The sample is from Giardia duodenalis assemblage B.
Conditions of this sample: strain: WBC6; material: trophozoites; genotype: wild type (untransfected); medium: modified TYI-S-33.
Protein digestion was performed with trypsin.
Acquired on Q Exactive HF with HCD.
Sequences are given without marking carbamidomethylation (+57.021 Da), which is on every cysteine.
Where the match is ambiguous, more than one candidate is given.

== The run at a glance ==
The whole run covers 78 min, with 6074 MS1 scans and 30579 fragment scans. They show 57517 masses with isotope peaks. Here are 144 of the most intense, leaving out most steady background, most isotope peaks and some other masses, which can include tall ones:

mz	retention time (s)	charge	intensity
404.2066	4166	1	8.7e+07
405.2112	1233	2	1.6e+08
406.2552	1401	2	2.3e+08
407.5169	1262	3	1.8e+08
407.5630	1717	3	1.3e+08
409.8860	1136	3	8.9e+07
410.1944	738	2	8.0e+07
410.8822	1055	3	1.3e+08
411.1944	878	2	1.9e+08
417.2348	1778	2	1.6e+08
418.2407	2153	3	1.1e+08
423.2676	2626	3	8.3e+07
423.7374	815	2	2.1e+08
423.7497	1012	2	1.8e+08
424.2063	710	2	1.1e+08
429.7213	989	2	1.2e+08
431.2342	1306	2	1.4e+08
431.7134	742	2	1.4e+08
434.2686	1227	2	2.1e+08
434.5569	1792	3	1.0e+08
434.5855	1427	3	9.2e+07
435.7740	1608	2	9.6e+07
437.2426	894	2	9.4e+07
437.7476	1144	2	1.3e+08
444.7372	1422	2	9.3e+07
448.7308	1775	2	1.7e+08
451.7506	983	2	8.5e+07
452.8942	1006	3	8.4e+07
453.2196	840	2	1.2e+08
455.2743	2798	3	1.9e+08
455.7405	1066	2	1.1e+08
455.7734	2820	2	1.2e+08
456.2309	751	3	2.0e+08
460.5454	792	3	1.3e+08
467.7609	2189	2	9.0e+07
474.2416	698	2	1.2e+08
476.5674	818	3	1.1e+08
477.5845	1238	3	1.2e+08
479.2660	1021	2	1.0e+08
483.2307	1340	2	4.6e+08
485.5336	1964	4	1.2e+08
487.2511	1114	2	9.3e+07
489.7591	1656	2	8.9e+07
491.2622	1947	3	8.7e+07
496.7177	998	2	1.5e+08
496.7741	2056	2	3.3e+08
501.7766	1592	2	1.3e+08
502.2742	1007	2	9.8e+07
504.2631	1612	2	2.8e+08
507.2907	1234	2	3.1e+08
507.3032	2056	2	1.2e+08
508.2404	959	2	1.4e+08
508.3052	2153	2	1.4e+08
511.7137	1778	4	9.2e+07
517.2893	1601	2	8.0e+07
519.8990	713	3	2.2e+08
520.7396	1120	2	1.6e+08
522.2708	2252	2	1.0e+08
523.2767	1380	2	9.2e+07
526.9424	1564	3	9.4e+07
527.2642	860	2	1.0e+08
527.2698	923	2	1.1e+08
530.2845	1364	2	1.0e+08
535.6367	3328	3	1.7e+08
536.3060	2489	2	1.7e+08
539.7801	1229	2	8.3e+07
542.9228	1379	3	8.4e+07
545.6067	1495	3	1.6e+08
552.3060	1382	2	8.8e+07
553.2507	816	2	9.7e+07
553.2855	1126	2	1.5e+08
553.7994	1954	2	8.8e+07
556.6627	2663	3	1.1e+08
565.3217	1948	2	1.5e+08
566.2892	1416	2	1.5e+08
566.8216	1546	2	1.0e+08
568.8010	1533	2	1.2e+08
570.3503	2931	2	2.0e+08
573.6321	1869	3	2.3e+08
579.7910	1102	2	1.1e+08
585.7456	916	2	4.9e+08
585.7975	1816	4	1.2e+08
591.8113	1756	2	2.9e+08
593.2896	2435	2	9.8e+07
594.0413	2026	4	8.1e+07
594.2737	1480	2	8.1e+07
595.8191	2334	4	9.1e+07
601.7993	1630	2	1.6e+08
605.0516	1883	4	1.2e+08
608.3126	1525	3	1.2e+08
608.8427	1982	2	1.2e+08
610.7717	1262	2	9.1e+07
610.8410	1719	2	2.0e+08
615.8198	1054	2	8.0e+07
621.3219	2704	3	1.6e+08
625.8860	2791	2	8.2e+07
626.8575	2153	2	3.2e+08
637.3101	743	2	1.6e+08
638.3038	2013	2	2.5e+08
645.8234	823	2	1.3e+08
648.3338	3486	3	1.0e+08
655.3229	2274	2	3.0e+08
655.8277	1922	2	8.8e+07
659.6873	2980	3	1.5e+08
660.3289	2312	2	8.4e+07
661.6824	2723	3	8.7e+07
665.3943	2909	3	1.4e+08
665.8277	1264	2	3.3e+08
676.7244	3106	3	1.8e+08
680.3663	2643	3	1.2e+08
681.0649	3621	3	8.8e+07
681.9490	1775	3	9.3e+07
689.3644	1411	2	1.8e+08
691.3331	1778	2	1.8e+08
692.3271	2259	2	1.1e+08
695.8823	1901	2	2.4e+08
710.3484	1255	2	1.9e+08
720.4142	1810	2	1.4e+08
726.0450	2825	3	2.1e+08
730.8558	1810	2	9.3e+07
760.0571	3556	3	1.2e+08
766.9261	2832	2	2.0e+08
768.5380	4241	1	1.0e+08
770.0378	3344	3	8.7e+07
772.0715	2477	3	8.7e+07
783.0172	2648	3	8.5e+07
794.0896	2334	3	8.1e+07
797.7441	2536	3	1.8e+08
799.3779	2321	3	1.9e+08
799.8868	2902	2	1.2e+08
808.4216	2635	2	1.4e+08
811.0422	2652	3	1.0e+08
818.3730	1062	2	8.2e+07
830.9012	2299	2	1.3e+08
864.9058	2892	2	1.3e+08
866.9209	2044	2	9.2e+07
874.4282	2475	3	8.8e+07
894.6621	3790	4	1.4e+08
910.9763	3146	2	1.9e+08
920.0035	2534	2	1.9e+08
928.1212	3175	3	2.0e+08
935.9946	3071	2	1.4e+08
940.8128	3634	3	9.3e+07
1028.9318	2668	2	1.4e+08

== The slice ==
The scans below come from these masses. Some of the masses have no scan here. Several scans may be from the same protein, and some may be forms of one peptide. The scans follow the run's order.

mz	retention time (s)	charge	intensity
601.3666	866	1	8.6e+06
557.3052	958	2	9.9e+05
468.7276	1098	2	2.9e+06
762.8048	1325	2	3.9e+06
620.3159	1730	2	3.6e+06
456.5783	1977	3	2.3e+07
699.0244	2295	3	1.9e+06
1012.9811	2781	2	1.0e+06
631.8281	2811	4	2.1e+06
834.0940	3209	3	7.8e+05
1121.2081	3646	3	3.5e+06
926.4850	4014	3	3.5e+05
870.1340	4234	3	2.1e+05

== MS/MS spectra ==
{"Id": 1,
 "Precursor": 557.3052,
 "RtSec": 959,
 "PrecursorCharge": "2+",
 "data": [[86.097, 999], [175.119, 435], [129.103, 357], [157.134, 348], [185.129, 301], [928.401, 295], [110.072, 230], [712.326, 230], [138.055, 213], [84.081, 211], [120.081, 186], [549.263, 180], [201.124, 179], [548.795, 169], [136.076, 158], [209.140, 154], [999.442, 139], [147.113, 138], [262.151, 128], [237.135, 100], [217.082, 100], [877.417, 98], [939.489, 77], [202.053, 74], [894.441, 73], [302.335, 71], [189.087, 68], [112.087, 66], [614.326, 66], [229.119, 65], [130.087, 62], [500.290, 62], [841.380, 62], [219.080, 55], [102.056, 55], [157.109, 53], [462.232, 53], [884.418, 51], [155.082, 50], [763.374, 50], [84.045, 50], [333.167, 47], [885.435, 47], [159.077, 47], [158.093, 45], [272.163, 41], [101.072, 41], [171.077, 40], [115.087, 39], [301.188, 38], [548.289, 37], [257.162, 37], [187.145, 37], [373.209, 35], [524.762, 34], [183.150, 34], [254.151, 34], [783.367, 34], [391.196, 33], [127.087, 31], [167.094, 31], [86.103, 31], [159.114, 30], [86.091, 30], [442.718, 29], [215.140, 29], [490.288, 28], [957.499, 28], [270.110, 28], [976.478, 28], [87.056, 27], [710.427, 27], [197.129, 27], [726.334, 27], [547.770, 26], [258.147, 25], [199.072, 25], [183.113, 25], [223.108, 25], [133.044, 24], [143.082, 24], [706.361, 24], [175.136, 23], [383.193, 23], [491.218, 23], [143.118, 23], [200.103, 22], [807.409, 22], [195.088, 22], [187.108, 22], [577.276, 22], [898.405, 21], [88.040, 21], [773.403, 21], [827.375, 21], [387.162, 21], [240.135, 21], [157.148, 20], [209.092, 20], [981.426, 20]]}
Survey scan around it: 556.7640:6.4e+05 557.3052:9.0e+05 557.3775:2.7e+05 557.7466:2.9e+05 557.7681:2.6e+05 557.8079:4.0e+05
Peptide: RITEPINDR - 0.95
Peak labels:
| m/z | ion |
|---|---|
| 84.045 | immonium E-H2O |
| 86.097 | immonium L/I |
| 87.056 | immonium N |
| 88.040 | immonium D |
| 102.056 | immonium E |
| 112.087 | immonium R-NH3 |
| 157.109 | y1-H2O |
| 158.093 | y1-NH3 |
| 175.119 | y1 |
| 387.162 | y3-NH3 |
| 548.795 | prec-NH3²⁺ |
| 614.326 | y5 |
| 710.427 | b6 |
| 939.489 | b8 |
| 957.499 | y8 |

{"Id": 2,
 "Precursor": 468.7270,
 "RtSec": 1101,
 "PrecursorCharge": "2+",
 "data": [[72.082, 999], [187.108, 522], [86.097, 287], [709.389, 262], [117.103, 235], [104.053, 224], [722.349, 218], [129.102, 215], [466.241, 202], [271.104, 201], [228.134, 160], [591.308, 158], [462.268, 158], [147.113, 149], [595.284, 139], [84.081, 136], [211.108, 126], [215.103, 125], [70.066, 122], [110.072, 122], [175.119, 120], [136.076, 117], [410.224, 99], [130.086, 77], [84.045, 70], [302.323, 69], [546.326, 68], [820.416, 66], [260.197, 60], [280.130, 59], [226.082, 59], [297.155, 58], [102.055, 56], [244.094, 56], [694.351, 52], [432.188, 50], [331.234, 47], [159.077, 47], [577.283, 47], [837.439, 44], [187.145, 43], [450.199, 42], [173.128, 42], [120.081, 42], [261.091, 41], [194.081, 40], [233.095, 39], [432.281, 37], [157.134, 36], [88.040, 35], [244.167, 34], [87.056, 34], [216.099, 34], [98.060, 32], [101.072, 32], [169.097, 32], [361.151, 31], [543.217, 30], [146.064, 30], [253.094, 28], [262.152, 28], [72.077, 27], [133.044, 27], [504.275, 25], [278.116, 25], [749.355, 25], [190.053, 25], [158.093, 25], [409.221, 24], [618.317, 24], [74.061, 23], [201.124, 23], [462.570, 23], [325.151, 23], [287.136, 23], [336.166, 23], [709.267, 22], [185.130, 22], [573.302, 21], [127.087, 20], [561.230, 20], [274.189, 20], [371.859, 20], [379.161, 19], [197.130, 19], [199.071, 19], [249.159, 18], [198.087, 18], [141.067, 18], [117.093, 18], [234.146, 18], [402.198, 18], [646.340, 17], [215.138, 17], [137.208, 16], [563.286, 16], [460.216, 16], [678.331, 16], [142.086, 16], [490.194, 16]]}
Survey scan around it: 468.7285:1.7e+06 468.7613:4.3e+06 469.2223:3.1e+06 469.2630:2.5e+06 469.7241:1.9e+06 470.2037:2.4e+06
Peptide: DVMESTVR - 0.99
Peak labels:
| m/z | ion |
|---|---|
| 72.082 | immonium V |
| 74.061 | immonium T |
| 84.045 | immonium E-H2O |
| 88.040 | a1 |
| 102.055 | immonium E |
| 104.053 | immonium M |
| 158.093 | y1-NH3 |
| 175.119 | y1 |
| 187.108 | a2 |
| 215.103 | b2 |
| 274.189 | y2 |
| 460.216 | prec-NH3²⁺ |
| 462.268 | y4 |
| 573.302 | y5-H2O |
| 591.308 | y5 |
| 722.349 | y6 |
Probable second peptide in the scan: VQYNTAIK, charge 2, m/z 468.76; its peaks: y1 147.113, b2 228.134, y2 260.197, y3 331.234, y4 432.281, y5 546.326, y6 709.389

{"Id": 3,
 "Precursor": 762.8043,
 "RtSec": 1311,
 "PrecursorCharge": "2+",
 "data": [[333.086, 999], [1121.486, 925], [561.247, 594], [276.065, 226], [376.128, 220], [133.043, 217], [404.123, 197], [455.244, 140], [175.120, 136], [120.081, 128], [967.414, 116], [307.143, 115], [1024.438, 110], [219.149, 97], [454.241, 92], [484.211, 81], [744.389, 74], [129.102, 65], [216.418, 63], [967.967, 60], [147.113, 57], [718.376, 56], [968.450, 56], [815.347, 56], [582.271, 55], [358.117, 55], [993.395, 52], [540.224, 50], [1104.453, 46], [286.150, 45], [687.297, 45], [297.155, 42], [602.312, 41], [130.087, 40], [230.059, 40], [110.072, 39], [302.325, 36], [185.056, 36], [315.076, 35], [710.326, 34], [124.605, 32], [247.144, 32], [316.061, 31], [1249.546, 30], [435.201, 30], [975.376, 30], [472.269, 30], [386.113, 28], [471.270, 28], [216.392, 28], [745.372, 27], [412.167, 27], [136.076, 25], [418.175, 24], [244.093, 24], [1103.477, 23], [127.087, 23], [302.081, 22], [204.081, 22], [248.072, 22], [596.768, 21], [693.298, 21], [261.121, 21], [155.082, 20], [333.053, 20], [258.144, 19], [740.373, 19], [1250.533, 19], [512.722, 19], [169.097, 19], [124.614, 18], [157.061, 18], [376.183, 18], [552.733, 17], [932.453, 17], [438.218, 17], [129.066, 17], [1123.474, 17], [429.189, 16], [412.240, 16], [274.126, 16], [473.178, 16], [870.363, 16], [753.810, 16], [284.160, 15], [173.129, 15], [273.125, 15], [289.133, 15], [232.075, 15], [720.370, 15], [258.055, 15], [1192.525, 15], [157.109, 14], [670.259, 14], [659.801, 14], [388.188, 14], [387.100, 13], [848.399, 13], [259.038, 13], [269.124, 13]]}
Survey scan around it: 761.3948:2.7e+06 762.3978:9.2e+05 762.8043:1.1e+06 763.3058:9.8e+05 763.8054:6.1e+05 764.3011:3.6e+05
Peptide: CDGAPGPCQFQCK - 0.99
Peak labels:
| m/z | ion |
|---|---|
| 120.081 | immonium F |
| 127.087 | internal-PG-CO |
| 129.066 | internal-GA |
| 129.102 | y1-H2O |
| 130.087 | y1-NH3 |
| 133.043 | a1 |
| 147.113 | y1 |
| 155.082 | internal-PG |
| 169.097 | internal-AP |
| 244.093 | internal-DGA |
| 248.072 | a2 |
| 258.055 | b2-H2O |
| 276.065 | b2 |
| 289.133 | y2-H2O |
| 307.143 | y2 |
| 315.076 | b3-H2O |
| 333.086 | b3 |
| 376.128 | a4 |
| 386.113 | b4-H2O |
| 404.123 | b4 |
| 412.167 | internal-PGPC |
| 418.175 | y3-NH3 |
| 435.201 | y3 |
| 484.211 | y7²⁺ |
| 512.722 | y8²⁺ |
| 540.224 | internal-PGPCQ |
| 552.733 | y9-NH3²⁺ |
| 561.247 | y9²⁺ |
| 582.271 | y4 |
| 596.768 | y10²⁺ |
| 687.297 | internal-PGPCQF |
| 693.298 | y5-NH3 |
| 710.326 | y5 |
| 870.363 | y6 |
| 967.414 | y7 |
| 1024.438 | y8 |
| 1104.453 | y9-NH3 |
| 1121.486 | y9 |
| 1192.525 | y10 |
| 1249.546 | y11 |

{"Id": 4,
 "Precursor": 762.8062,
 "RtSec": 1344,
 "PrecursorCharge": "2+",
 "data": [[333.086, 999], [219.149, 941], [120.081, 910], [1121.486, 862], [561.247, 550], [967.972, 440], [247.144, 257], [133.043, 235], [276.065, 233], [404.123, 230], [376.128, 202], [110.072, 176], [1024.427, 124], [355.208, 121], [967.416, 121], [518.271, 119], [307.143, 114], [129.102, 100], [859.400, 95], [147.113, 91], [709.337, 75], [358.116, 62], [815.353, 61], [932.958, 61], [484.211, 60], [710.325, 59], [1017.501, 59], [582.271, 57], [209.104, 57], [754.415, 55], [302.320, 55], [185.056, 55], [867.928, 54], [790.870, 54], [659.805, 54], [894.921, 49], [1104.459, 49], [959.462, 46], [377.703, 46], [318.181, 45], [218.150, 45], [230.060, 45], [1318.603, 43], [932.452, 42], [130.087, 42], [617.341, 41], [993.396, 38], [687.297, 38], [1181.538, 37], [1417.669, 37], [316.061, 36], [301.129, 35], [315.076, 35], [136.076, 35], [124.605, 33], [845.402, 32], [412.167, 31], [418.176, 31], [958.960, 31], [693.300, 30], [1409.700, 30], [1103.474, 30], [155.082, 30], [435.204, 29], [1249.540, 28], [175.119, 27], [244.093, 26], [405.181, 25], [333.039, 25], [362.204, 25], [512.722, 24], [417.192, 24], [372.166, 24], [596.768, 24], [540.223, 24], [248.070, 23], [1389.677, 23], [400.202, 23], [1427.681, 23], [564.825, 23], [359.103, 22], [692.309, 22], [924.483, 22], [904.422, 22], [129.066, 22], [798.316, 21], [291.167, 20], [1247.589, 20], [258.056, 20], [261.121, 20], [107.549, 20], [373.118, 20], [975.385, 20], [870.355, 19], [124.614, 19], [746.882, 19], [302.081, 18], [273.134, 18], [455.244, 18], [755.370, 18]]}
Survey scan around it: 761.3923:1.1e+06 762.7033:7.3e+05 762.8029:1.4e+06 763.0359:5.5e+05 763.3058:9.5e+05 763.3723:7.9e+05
Same precursor as scan 3. Shared peaks include that scan's y7, y7²⁺, y8, y8²⁺, y9, y9²⁺, y10²⁺ and y11.
Peptide: CDGAPGPCQFQCK - 0.99
Peak labels:
| m/z | ion |
|---|---|
| 120.081 | immonium F |
| 129.066 | internal-GA |
| 129.102 | y1-H2O |
| 130.087 | y1-NH3 |
| 133.043 | a1 |
| 147.113 | y1 |
| 155.082 | internal-PG |
| 244.093 | internal-DGA |
| 248.070 | a2 |
| 258.056 | b2-H2O |
| 276.065 | b2 |
| 307.143 | y2 |
| 315.076 | b3-H2O |
| 333.086 | b3 |
| 376.128 | a4 |
| 404.123 | b4 |
| 412.167 | internal-PGPC |
| 417.192 | y3-H2O |
| 418.176 | y3-NH3 |
| 435.204 | y3 |
| 484.211 | y7²⁺ |
| 512.722 | y8²⁺ |
| 540.223 | internal-PGPCQ |
| 561.247 | y9²⁺ |
| 582.271 | y4 |
| 596.768 | y10²⁺ |
| 687.297 | internal-PGPCQF |
| 693.300 | y5-NH3 |
| 710.325 | y5 |
| 870.355 | y6 |
| 967.416 | y7 |
| 1024.427 | y8 |
| 1104.459 | y9-NH3 |
| 1121.486 | y9 |
| 1249.540 | y11 |

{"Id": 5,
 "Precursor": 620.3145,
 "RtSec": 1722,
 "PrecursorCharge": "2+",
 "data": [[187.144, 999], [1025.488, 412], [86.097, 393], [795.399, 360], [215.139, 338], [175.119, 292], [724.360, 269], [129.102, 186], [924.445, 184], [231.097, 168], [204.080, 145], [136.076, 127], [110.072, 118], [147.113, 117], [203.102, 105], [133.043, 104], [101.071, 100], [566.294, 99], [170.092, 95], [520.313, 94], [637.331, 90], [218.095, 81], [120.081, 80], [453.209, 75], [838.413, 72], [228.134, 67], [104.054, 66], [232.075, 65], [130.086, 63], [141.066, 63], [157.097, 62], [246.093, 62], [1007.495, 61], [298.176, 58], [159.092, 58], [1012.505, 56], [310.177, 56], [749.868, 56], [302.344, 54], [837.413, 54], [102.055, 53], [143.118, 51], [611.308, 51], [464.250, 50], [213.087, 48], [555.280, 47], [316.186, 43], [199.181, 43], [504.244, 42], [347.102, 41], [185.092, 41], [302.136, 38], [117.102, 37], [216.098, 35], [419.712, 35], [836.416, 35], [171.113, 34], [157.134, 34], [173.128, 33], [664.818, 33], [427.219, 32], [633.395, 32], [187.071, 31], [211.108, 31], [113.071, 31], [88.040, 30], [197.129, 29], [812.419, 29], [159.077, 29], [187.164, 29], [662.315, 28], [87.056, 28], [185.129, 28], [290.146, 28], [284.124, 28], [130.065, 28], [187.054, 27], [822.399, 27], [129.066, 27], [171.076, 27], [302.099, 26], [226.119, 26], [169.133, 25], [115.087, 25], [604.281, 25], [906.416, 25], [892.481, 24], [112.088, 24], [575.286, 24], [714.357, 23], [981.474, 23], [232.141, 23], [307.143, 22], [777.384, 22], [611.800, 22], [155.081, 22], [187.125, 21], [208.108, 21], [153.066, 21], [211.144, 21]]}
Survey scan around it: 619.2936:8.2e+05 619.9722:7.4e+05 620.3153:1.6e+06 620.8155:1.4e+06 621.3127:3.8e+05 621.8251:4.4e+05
Peptide: TLTEASALYDR - 0.99
Peak labels:
| m/z | ion |
|---|---|
| 86.097 | immonium L/I |
| 88.040 | immonium D |
| 102.055 | immonium E |
| 112.088 | immonium R-NH3 |
| 136.076 | immonium Y |
| 141.066 | internal-AS-H2O |
| 157.134 | internal-AL-CO |
| 159.077 | internal-AS |
| 175.119 | y1 |
| 185.129 | internal-AL |
| 187.144 | a2 |
| 197.129 | b2-H2O |
| 203.102 | internal-TE-CO |
| 213.087 | internal-TE-H2O |
| 215.139 | b2 |
| 231.097 | internal-TE |
| 284.124 | internal-TEA-H2O |
| 290.146 | y2 |
| 298.176 | b3-H2O |
| 302.136 | internal-TEA |
| 316.186 | b3 |
| 427.219 | b4-H2O |
| 453.209 | y3 |
| 504.244 | y9-H2O²⁺ |
| 566.294 | y4 |
| 611.308 | prec-H2O²⁺ |
| 611.800 | prec-NH3²⁺ |
| 637.331 | y5 |
| 724.360 | y6 |
| 777.384 | y7-H2O |
| 795.399 | y7 |
| 924.445 | y8 |
| 1025.488 | y9 |
Probable second peptide in the scan: CADGSDLPIYK, charge 2, m/z 619.79; its peaks: y1 147.113, b2 232.075, y2 310.177, b3 347.102, y4 520.313, y5 633.395, y8 892.481

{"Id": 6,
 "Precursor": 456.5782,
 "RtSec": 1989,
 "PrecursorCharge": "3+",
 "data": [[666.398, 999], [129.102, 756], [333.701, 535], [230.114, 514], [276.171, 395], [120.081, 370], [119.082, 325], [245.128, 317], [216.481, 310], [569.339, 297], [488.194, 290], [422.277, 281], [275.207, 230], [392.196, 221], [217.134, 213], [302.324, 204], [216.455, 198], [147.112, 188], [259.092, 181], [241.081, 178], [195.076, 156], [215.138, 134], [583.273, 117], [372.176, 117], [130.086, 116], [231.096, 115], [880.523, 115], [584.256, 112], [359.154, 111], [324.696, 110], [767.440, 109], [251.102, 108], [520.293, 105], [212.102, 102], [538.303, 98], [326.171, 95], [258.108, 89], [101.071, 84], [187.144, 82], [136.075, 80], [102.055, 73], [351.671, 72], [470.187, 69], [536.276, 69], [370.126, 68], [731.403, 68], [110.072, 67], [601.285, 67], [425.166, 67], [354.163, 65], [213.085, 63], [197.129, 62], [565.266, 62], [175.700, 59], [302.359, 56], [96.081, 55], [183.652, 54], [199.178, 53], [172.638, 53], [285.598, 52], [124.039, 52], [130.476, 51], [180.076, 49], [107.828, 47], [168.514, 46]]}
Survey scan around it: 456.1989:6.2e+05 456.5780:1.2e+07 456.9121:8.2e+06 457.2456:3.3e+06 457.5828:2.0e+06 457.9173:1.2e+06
Peptide: not identified

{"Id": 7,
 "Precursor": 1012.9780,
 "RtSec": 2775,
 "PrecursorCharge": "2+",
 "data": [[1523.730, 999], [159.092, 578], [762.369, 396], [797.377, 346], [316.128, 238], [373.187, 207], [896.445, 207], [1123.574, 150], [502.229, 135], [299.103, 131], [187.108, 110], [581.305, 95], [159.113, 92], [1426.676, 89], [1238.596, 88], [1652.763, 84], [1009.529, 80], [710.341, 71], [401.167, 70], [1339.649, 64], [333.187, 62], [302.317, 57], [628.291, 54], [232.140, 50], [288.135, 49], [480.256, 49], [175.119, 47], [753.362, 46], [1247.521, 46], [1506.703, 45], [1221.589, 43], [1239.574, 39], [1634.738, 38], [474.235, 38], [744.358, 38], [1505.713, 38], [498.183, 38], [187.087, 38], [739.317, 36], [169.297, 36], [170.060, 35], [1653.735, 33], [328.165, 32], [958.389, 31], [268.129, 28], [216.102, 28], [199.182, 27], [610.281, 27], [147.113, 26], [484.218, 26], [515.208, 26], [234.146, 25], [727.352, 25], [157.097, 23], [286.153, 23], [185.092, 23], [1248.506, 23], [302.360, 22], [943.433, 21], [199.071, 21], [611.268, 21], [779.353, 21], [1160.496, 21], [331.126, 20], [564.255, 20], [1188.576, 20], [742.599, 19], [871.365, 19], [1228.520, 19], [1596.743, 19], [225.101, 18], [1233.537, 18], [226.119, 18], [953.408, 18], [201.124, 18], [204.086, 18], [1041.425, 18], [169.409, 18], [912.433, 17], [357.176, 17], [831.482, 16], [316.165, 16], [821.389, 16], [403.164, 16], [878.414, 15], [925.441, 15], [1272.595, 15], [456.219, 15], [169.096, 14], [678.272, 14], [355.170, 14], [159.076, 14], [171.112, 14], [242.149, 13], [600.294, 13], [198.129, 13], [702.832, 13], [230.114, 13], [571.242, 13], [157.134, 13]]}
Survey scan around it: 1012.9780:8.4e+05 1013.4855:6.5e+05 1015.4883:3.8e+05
Peptide: SVWEPSTDNLVSETFTGR - 0.99
Peak labels:
| m/z | ion |
|---|---|
| 157.097 | internal-PS-CO |
| 159.076 | internal-TG |
| 159.092 | immonium W |
| 159.113 | a2 |
| 169.096 | b2-H2O |
| 175.119 | y1 |
| 185.092 | internal-PS |
| 187.108 | b2 |
| 232.140 | y2 |
| 286.153 | internal-VW |
| 288.135 | internal-WE-CO |
| 316.128 | internal-WE |
| 316.165 | y3-NH3 |
| 331.126 | internal-TDN |
| 333.187 | y3 |
| 373.187 | b3 |
| 401.167 | internal-PSTD |
| 474.235 | a4 |
| 480.256 | y4 |
| 484.218 | b4-H2O |
| 502.229 | b4 |
| 515.208 | internal-PSTDN |
| 581.305 | y5 |
| 628.291 | internal-PSTDNL |
| 710.341 | y6 |
| 753.362 | y14-H2O²⁺ |
| 762.369 | y14²⁺ |
| 797.377 | y7 |
| 896.445 | y8 |
| 1009.529 | y9 |
| 1123.574 | y10 |
| 1238.596 | y11 |
| 1339.649 | y12 |
| 1426.676 | y13 |
| 1505.713 | y14-H2O |
| 1506.703 | y14-NH3 |
| 1523.730 | y14 |
| 1652.763 | y15 |

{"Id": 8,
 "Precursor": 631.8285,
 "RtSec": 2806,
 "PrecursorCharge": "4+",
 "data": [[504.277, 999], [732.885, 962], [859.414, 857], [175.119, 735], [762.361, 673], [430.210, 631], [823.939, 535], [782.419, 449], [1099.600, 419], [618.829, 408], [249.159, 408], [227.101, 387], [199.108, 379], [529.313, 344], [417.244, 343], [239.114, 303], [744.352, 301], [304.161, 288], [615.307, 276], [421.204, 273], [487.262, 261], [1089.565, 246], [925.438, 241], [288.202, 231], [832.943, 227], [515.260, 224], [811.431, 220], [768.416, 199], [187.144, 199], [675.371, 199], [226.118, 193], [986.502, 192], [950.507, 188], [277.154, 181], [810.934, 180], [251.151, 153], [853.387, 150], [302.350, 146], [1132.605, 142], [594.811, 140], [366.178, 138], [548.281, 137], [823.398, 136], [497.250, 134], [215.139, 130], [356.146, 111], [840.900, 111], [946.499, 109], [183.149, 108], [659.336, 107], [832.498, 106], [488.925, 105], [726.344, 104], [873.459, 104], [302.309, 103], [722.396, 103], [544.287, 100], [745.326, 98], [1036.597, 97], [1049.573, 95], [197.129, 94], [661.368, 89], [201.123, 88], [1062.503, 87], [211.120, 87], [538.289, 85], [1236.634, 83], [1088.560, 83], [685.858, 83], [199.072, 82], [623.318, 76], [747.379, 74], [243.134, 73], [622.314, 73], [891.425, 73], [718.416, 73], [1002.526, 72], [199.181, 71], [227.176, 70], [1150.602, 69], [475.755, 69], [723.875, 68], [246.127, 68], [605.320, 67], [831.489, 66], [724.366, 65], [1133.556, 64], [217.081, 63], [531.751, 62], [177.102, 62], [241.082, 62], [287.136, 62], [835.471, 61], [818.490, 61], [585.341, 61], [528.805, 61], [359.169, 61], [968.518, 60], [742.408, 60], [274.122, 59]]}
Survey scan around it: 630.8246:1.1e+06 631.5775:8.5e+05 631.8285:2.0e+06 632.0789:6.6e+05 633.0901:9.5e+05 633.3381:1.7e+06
Peptide: not identified

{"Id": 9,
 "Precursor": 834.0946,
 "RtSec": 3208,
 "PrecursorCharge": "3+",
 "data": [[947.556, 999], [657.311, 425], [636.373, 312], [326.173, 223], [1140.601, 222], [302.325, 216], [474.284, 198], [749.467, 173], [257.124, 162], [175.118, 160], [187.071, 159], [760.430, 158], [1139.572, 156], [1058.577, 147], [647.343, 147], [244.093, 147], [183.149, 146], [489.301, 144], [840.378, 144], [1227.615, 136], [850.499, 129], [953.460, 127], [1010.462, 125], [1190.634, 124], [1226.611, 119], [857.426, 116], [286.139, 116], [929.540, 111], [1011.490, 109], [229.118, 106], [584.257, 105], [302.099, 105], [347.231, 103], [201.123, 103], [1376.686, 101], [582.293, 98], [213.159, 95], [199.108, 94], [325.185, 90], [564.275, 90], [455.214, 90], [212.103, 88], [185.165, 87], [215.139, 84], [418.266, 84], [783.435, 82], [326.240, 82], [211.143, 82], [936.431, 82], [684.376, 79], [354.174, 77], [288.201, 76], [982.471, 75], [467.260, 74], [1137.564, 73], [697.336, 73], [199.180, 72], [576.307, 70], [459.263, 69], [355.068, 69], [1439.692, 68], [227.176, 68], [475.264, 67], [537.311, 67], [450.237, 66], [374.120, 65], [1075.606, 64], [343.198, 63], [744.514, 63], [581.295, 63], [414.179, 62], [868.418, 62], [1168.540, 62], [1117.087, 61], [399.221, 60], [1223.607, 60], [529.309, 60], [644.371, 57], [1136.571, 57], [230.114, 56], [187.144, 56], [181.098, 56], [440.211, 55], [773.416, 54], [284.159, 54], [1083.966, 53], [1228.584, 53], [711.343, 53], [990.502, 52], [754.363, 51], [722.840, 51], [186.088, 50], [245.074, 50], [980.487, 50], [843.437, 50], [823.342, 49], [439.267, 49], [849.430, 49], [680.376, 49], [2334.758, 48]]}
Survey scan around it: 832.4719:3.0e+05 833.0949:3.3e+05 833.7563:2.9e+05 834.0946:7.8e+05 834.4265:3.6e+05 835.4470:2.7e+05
Peptide: AANPLDEELGLDADQPTIFAATVK with an M+1 precursor - 0.99
Peak labels:
| m/z | ion |
|---|---|
| 201.123 | y4-NH3²⁺ |
| 257.124 | b3 |
| 286.139 | internal-GLD |
| 302.099 | internal-DAD |
| 325.185 | internal-NPL |
| 326.173 | internal-PLD |
| 343.198 | internal-AATV |
| 347.231 | y3 |
| 354.174 | b4 |
| 374.120 | internal-DEE |
| 399.221 | internal-LGLD |
| 418.266 | y4 |
| 439.267 | a5 |
| 440.211 | internal-NPLD |
| 450.237 | b5-NH3 |
| 455.214 | internal-PLDE |
| 459.263 | internal-PTIF |
| 467.260 | b5 |
| 474.284 | y9²⁺ |
| 489.301 | y5 |
| 529.309 | y10-H2O²⁺ |
| 564.275 | b6-H2O |
| 582.293 | b6 |
| 584.257 | internal-PLDEE |
| 636.373 | y6 |
| 697.336 | internal-PLDEEL |
| 711.343 | b7 |
| 749.467 | y7 |
| 823.342 | b8-NH3 |
| 840.378 | b8 |
| 850.499 | y8 |
| 929.540 | y9-H2O |
| 936.431 | b9-NH3 |
| 947.556 | y9 |
| 953.460 | b9 |
| 1010.462 | b10 |
| 1058.577 | y10-NH3 |
| 1075.606 | y10 |
| 1190.634 | y11 |
| 1376.686 | y13 |

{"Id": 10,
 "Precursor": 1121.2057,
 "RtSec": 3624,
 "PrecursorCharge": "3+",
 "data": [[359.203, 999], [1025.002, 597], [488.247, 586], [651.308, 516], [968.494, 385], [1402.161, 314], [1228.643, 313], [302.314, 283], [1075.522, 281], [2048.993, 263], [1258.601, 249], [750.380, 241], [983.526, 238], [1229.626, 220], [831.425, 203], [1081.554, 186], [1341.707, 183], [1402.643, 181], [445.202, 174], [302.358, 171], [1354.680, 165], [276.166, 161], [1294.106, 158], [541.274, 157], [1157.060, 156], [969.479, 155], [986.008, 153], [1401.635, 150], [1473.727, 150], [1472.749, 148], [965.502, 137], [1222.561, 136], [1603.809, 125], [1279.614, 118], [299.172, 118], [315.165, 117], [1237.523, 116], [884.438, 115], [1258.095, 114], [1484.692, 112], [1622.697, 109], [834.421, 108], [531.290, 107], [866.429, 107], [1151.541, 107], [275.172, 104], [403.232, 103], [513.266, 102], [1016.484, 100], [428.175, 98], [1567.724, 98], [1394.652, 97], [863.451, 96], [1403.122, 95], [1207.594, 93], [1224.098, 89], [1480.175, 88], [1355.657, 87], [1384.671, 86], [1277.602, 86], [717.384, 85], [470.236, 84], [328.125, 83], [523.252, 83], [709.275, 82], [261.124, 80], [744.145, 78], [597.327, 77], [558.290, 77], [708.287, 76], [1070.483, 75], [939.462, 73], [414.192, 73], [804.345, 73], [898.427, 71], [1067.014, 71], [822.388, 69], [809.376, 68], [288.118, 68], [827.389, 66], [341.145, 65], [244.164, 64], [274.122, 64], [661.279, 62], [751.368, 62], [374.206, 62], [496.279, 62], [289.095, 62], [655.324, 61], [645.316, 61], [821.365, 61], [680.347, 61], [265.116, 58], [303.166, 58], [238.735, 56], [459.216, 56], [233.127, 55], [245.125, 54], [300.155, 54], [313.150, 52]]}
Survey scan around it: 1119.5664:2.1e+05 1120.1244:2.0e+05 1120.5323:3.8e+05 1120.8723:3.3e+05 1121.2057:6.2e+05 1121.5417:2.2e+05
Peptide: INSSGVSEAAMYTPYGQMMIFIHNSVQQGAK with an M+2 precursor - 0.99
Peak labels:
| m/z | ion |
|---|---|
| 274.122 | internal-AAM |
| 275.172 | y3 |
| 288.118 | internal-SEA |
| 315.165 | b3 |
| 359.203 | y7²⁺ |
| 403.232 | y4 |
| 459.216 | b5 |
| 531.290 | y5 |
| 558.290 | b6 |
| 645.316 | b7 |
| 717.384 | y7 |
| 827.389 | b9-H2O |
| 831.425 | y8 |
| 866.429 | y15²⁺ |
| 898.427 | b10-H2O |
| 968.494 | y9 |
| 1016.484 | y18-NH3²⁺ |
| 1025.002 | y18²⁺ |
| 1067.014 | y19-NH3²⁺ |
| 1075.522 | y19²⁺ |
| 1081.554 | y10 |
| 1157.060 | y20²⁺ |
| 1222.561 | y21²⁺ |
| 1228.643 | y11 |
| 1258.095 | y22²⁺ |
| 1258.601 | y22²⁺ isotope |
| 1341.707 | y12 |
| 1401.635 | y25²⁺ |
| 1472.749 | y13 |
| 1603.809 | y14 |
| 2048.993 | y18 |

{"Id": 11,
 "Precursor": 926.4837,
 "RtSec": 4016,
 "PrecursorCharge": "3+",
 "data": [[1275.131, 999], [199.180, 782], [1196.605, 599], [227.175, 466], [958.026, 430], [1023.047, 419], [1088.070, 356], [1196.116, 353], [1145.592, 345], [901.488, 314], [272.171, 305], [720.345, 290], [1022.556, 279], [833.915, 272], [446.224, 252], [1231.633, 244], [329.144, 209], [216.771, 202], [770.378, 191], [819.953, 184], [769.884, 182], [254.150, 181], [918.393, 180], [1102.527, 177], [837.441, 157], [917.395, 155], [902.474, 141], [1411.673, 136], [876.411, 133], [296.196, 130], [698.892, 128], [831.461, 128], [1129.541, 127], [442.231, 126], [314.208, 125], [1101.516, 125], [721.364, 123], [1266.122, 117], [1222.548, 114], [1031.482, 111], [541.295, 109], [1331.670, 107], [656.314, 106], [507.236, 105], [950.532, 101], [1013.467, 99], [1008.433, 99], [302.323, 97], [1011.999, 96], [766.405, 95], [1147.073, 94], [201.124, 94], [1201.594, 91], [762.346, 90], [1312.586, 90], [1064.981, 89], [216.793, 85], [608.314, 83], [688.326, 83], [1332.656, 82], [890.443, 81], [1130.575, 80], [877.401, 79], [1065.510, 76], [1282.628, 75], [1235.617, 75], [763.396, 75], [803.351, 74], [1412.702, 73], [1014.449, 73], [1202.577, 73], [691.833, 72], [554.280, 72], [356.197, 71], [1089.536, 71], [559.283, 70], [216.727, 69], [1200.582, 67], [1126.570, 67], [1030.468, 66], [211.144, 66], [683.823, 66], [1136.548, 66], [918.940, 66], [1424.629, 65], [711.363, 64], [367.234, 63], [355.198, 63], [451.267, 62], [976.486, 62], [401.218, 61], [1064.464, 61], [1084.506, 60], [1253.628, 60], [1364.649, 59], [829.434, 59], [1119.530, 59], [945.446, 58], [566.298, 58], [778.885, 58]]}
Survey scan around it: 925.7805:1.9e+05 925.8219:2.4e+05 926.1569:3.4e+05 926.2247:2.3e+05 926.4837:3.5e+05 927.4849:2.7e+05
Peptide: LLSVATVPIGCREELIVEYQACTR - 0.30
Peak labels:
| m/z | ion |
|---|---|
| 199.180 | a2 |
| 227.175 | b2 |
| 296.196 | b3-H2O |
| 314.208 | b3 |
| 507.236 | y4 |
| 698.892 | b13²⁺ |
| 763.396 | b14²⁺ |
| 819.953 | b15²⁺ |
| 833.915 | y13²⁺ |
| 1235.617 | y10-NH3 |
| 1332.656 | y23²⁺ |
| 1364.649 | y11-NH3 |

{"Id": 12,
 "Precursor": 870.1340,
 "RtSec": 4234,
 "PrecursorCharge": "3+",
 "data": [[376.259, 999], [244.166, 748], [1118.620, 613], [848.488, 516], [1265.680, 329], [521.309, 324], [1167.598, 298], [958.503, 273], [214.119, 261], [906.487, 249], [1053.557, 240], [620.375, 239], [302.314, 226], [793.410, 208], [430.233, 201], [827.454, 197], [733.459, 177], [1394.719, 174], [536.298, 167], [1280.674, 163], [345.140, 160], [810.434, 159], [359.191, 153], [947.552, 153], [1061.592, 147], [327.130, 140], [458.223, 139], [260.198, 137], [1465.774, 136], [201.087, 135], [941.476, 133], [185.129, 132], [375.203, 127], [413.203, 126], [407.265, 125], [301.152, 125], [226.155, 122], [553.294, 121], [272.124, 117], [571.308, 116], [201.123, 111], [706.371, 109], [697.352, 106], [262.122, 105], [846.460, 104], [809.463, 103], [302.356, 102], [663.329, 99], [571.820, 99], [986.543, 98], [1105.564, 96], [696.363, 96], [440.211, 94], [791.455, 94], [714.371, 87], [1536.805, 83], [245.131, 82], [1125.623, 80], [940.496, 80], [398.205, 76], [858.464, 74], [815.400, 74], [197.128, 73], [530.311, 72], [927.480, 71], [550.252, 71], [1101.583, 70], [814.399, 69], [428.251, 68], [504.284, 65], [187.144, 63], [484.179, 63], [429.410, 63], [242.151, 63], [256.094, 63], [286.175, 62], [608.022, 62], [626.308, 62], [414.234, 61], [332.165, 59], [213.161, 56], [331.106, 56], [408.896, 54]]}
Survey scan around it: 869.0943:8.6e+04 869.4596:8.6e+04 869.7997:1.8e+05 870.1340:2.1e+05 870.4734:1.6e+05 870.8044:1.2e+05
Peptide: VNSAGLTALMIAAEFGNVDIVNFLK with an M+1 precursor - 0.99
Peak labels:
| m/z | ion |
|---|---|
| 185.129 | internal-AL |
| 201.087 | internal-AE |
| 213.161 | internal-IV |
| 214.119 | b2 |
| 242.151 | internal-AGL |
| 245.131 | internal-LM |
| 260.198 | y2 |
| 272.124 | internal-AAE |
| 286.175 | internal-LTA |
| 301.152 | b3 |
| 375.203 | internal-NFL |
| 407.265 | y3 |
| 504.284 | y4-NH3 |
| 521.309 | y4 |
| 620.375 | y5 |
| 626.308 | b7-NH3 |
| 696.363 | b8-H2O |
| 697.352 | b8-NH3 |
| 714.371 | b8 |
| 733.459 | y6 |
| 809.463 | b9-H2O |
| 810.434 | b9-NH3 |
| 827.454 | b9 |
| 848.488 | y7 |
| 940.496 | b10-H2O |
| 941.476 | b10-NH3 |
| 947.552 | y8 |
| 958.503 | b10 |
| 1053.557 | b11-H2O |
| 1061.592 | y9 |
| 1101.583 | y10-NH3 |
| 1118.620 | y10 |
| 1265.680 | y11 |
| 1394.719 | y12 |
| 1465.774 | y13 |
| 1536.805 | y14 |

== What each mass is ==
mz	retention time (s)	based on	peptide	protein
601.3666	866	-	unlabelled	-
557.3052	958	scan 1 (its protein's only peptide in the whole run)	RITEPINDR	Kinase/ NEK / Serine/threonine protein kinase (A0A132NTX8) (rests on one peptide)
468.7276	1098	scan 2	DVMESTVR	-
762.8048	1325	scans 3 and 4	CDGAPGPCQFQCK	-
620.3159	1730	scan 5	TLTEASALYDR	-
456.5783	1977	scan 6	unlabelled	-
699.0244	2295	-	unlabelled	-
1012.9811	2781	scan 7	SVWEPSTDNLVSETFTGR	-
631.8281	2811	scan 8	unlabelled	-
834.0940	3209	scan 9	AANPLDEELGLDADQPTIFAATVK with an M+1 precursor	-
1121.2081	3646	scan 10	INSSGVSEAAMYTPYGQMMIFIHNSVQQGAK with an M+2 precursor	-
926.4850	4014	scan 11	LLSVATVPIGCREELIVEYQACTR (only a guess)	-
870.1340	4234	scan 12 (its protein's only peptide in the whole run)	VNSAGLTALMIAAEFGNVDIVNFLK with an M+1 precursor	Kinase/ NEK / Serine/threonine protein kinase (A0A132NTX8) (rests on one peptide)

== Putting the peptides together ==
- Scans 1 and 12: 2 peptides of Kinase/ NEK / Serine/threonine protein kinase (QR46_2458, A0A132NTX8). These scans cover residues 464-472 and 835-859 of its 1110 residues.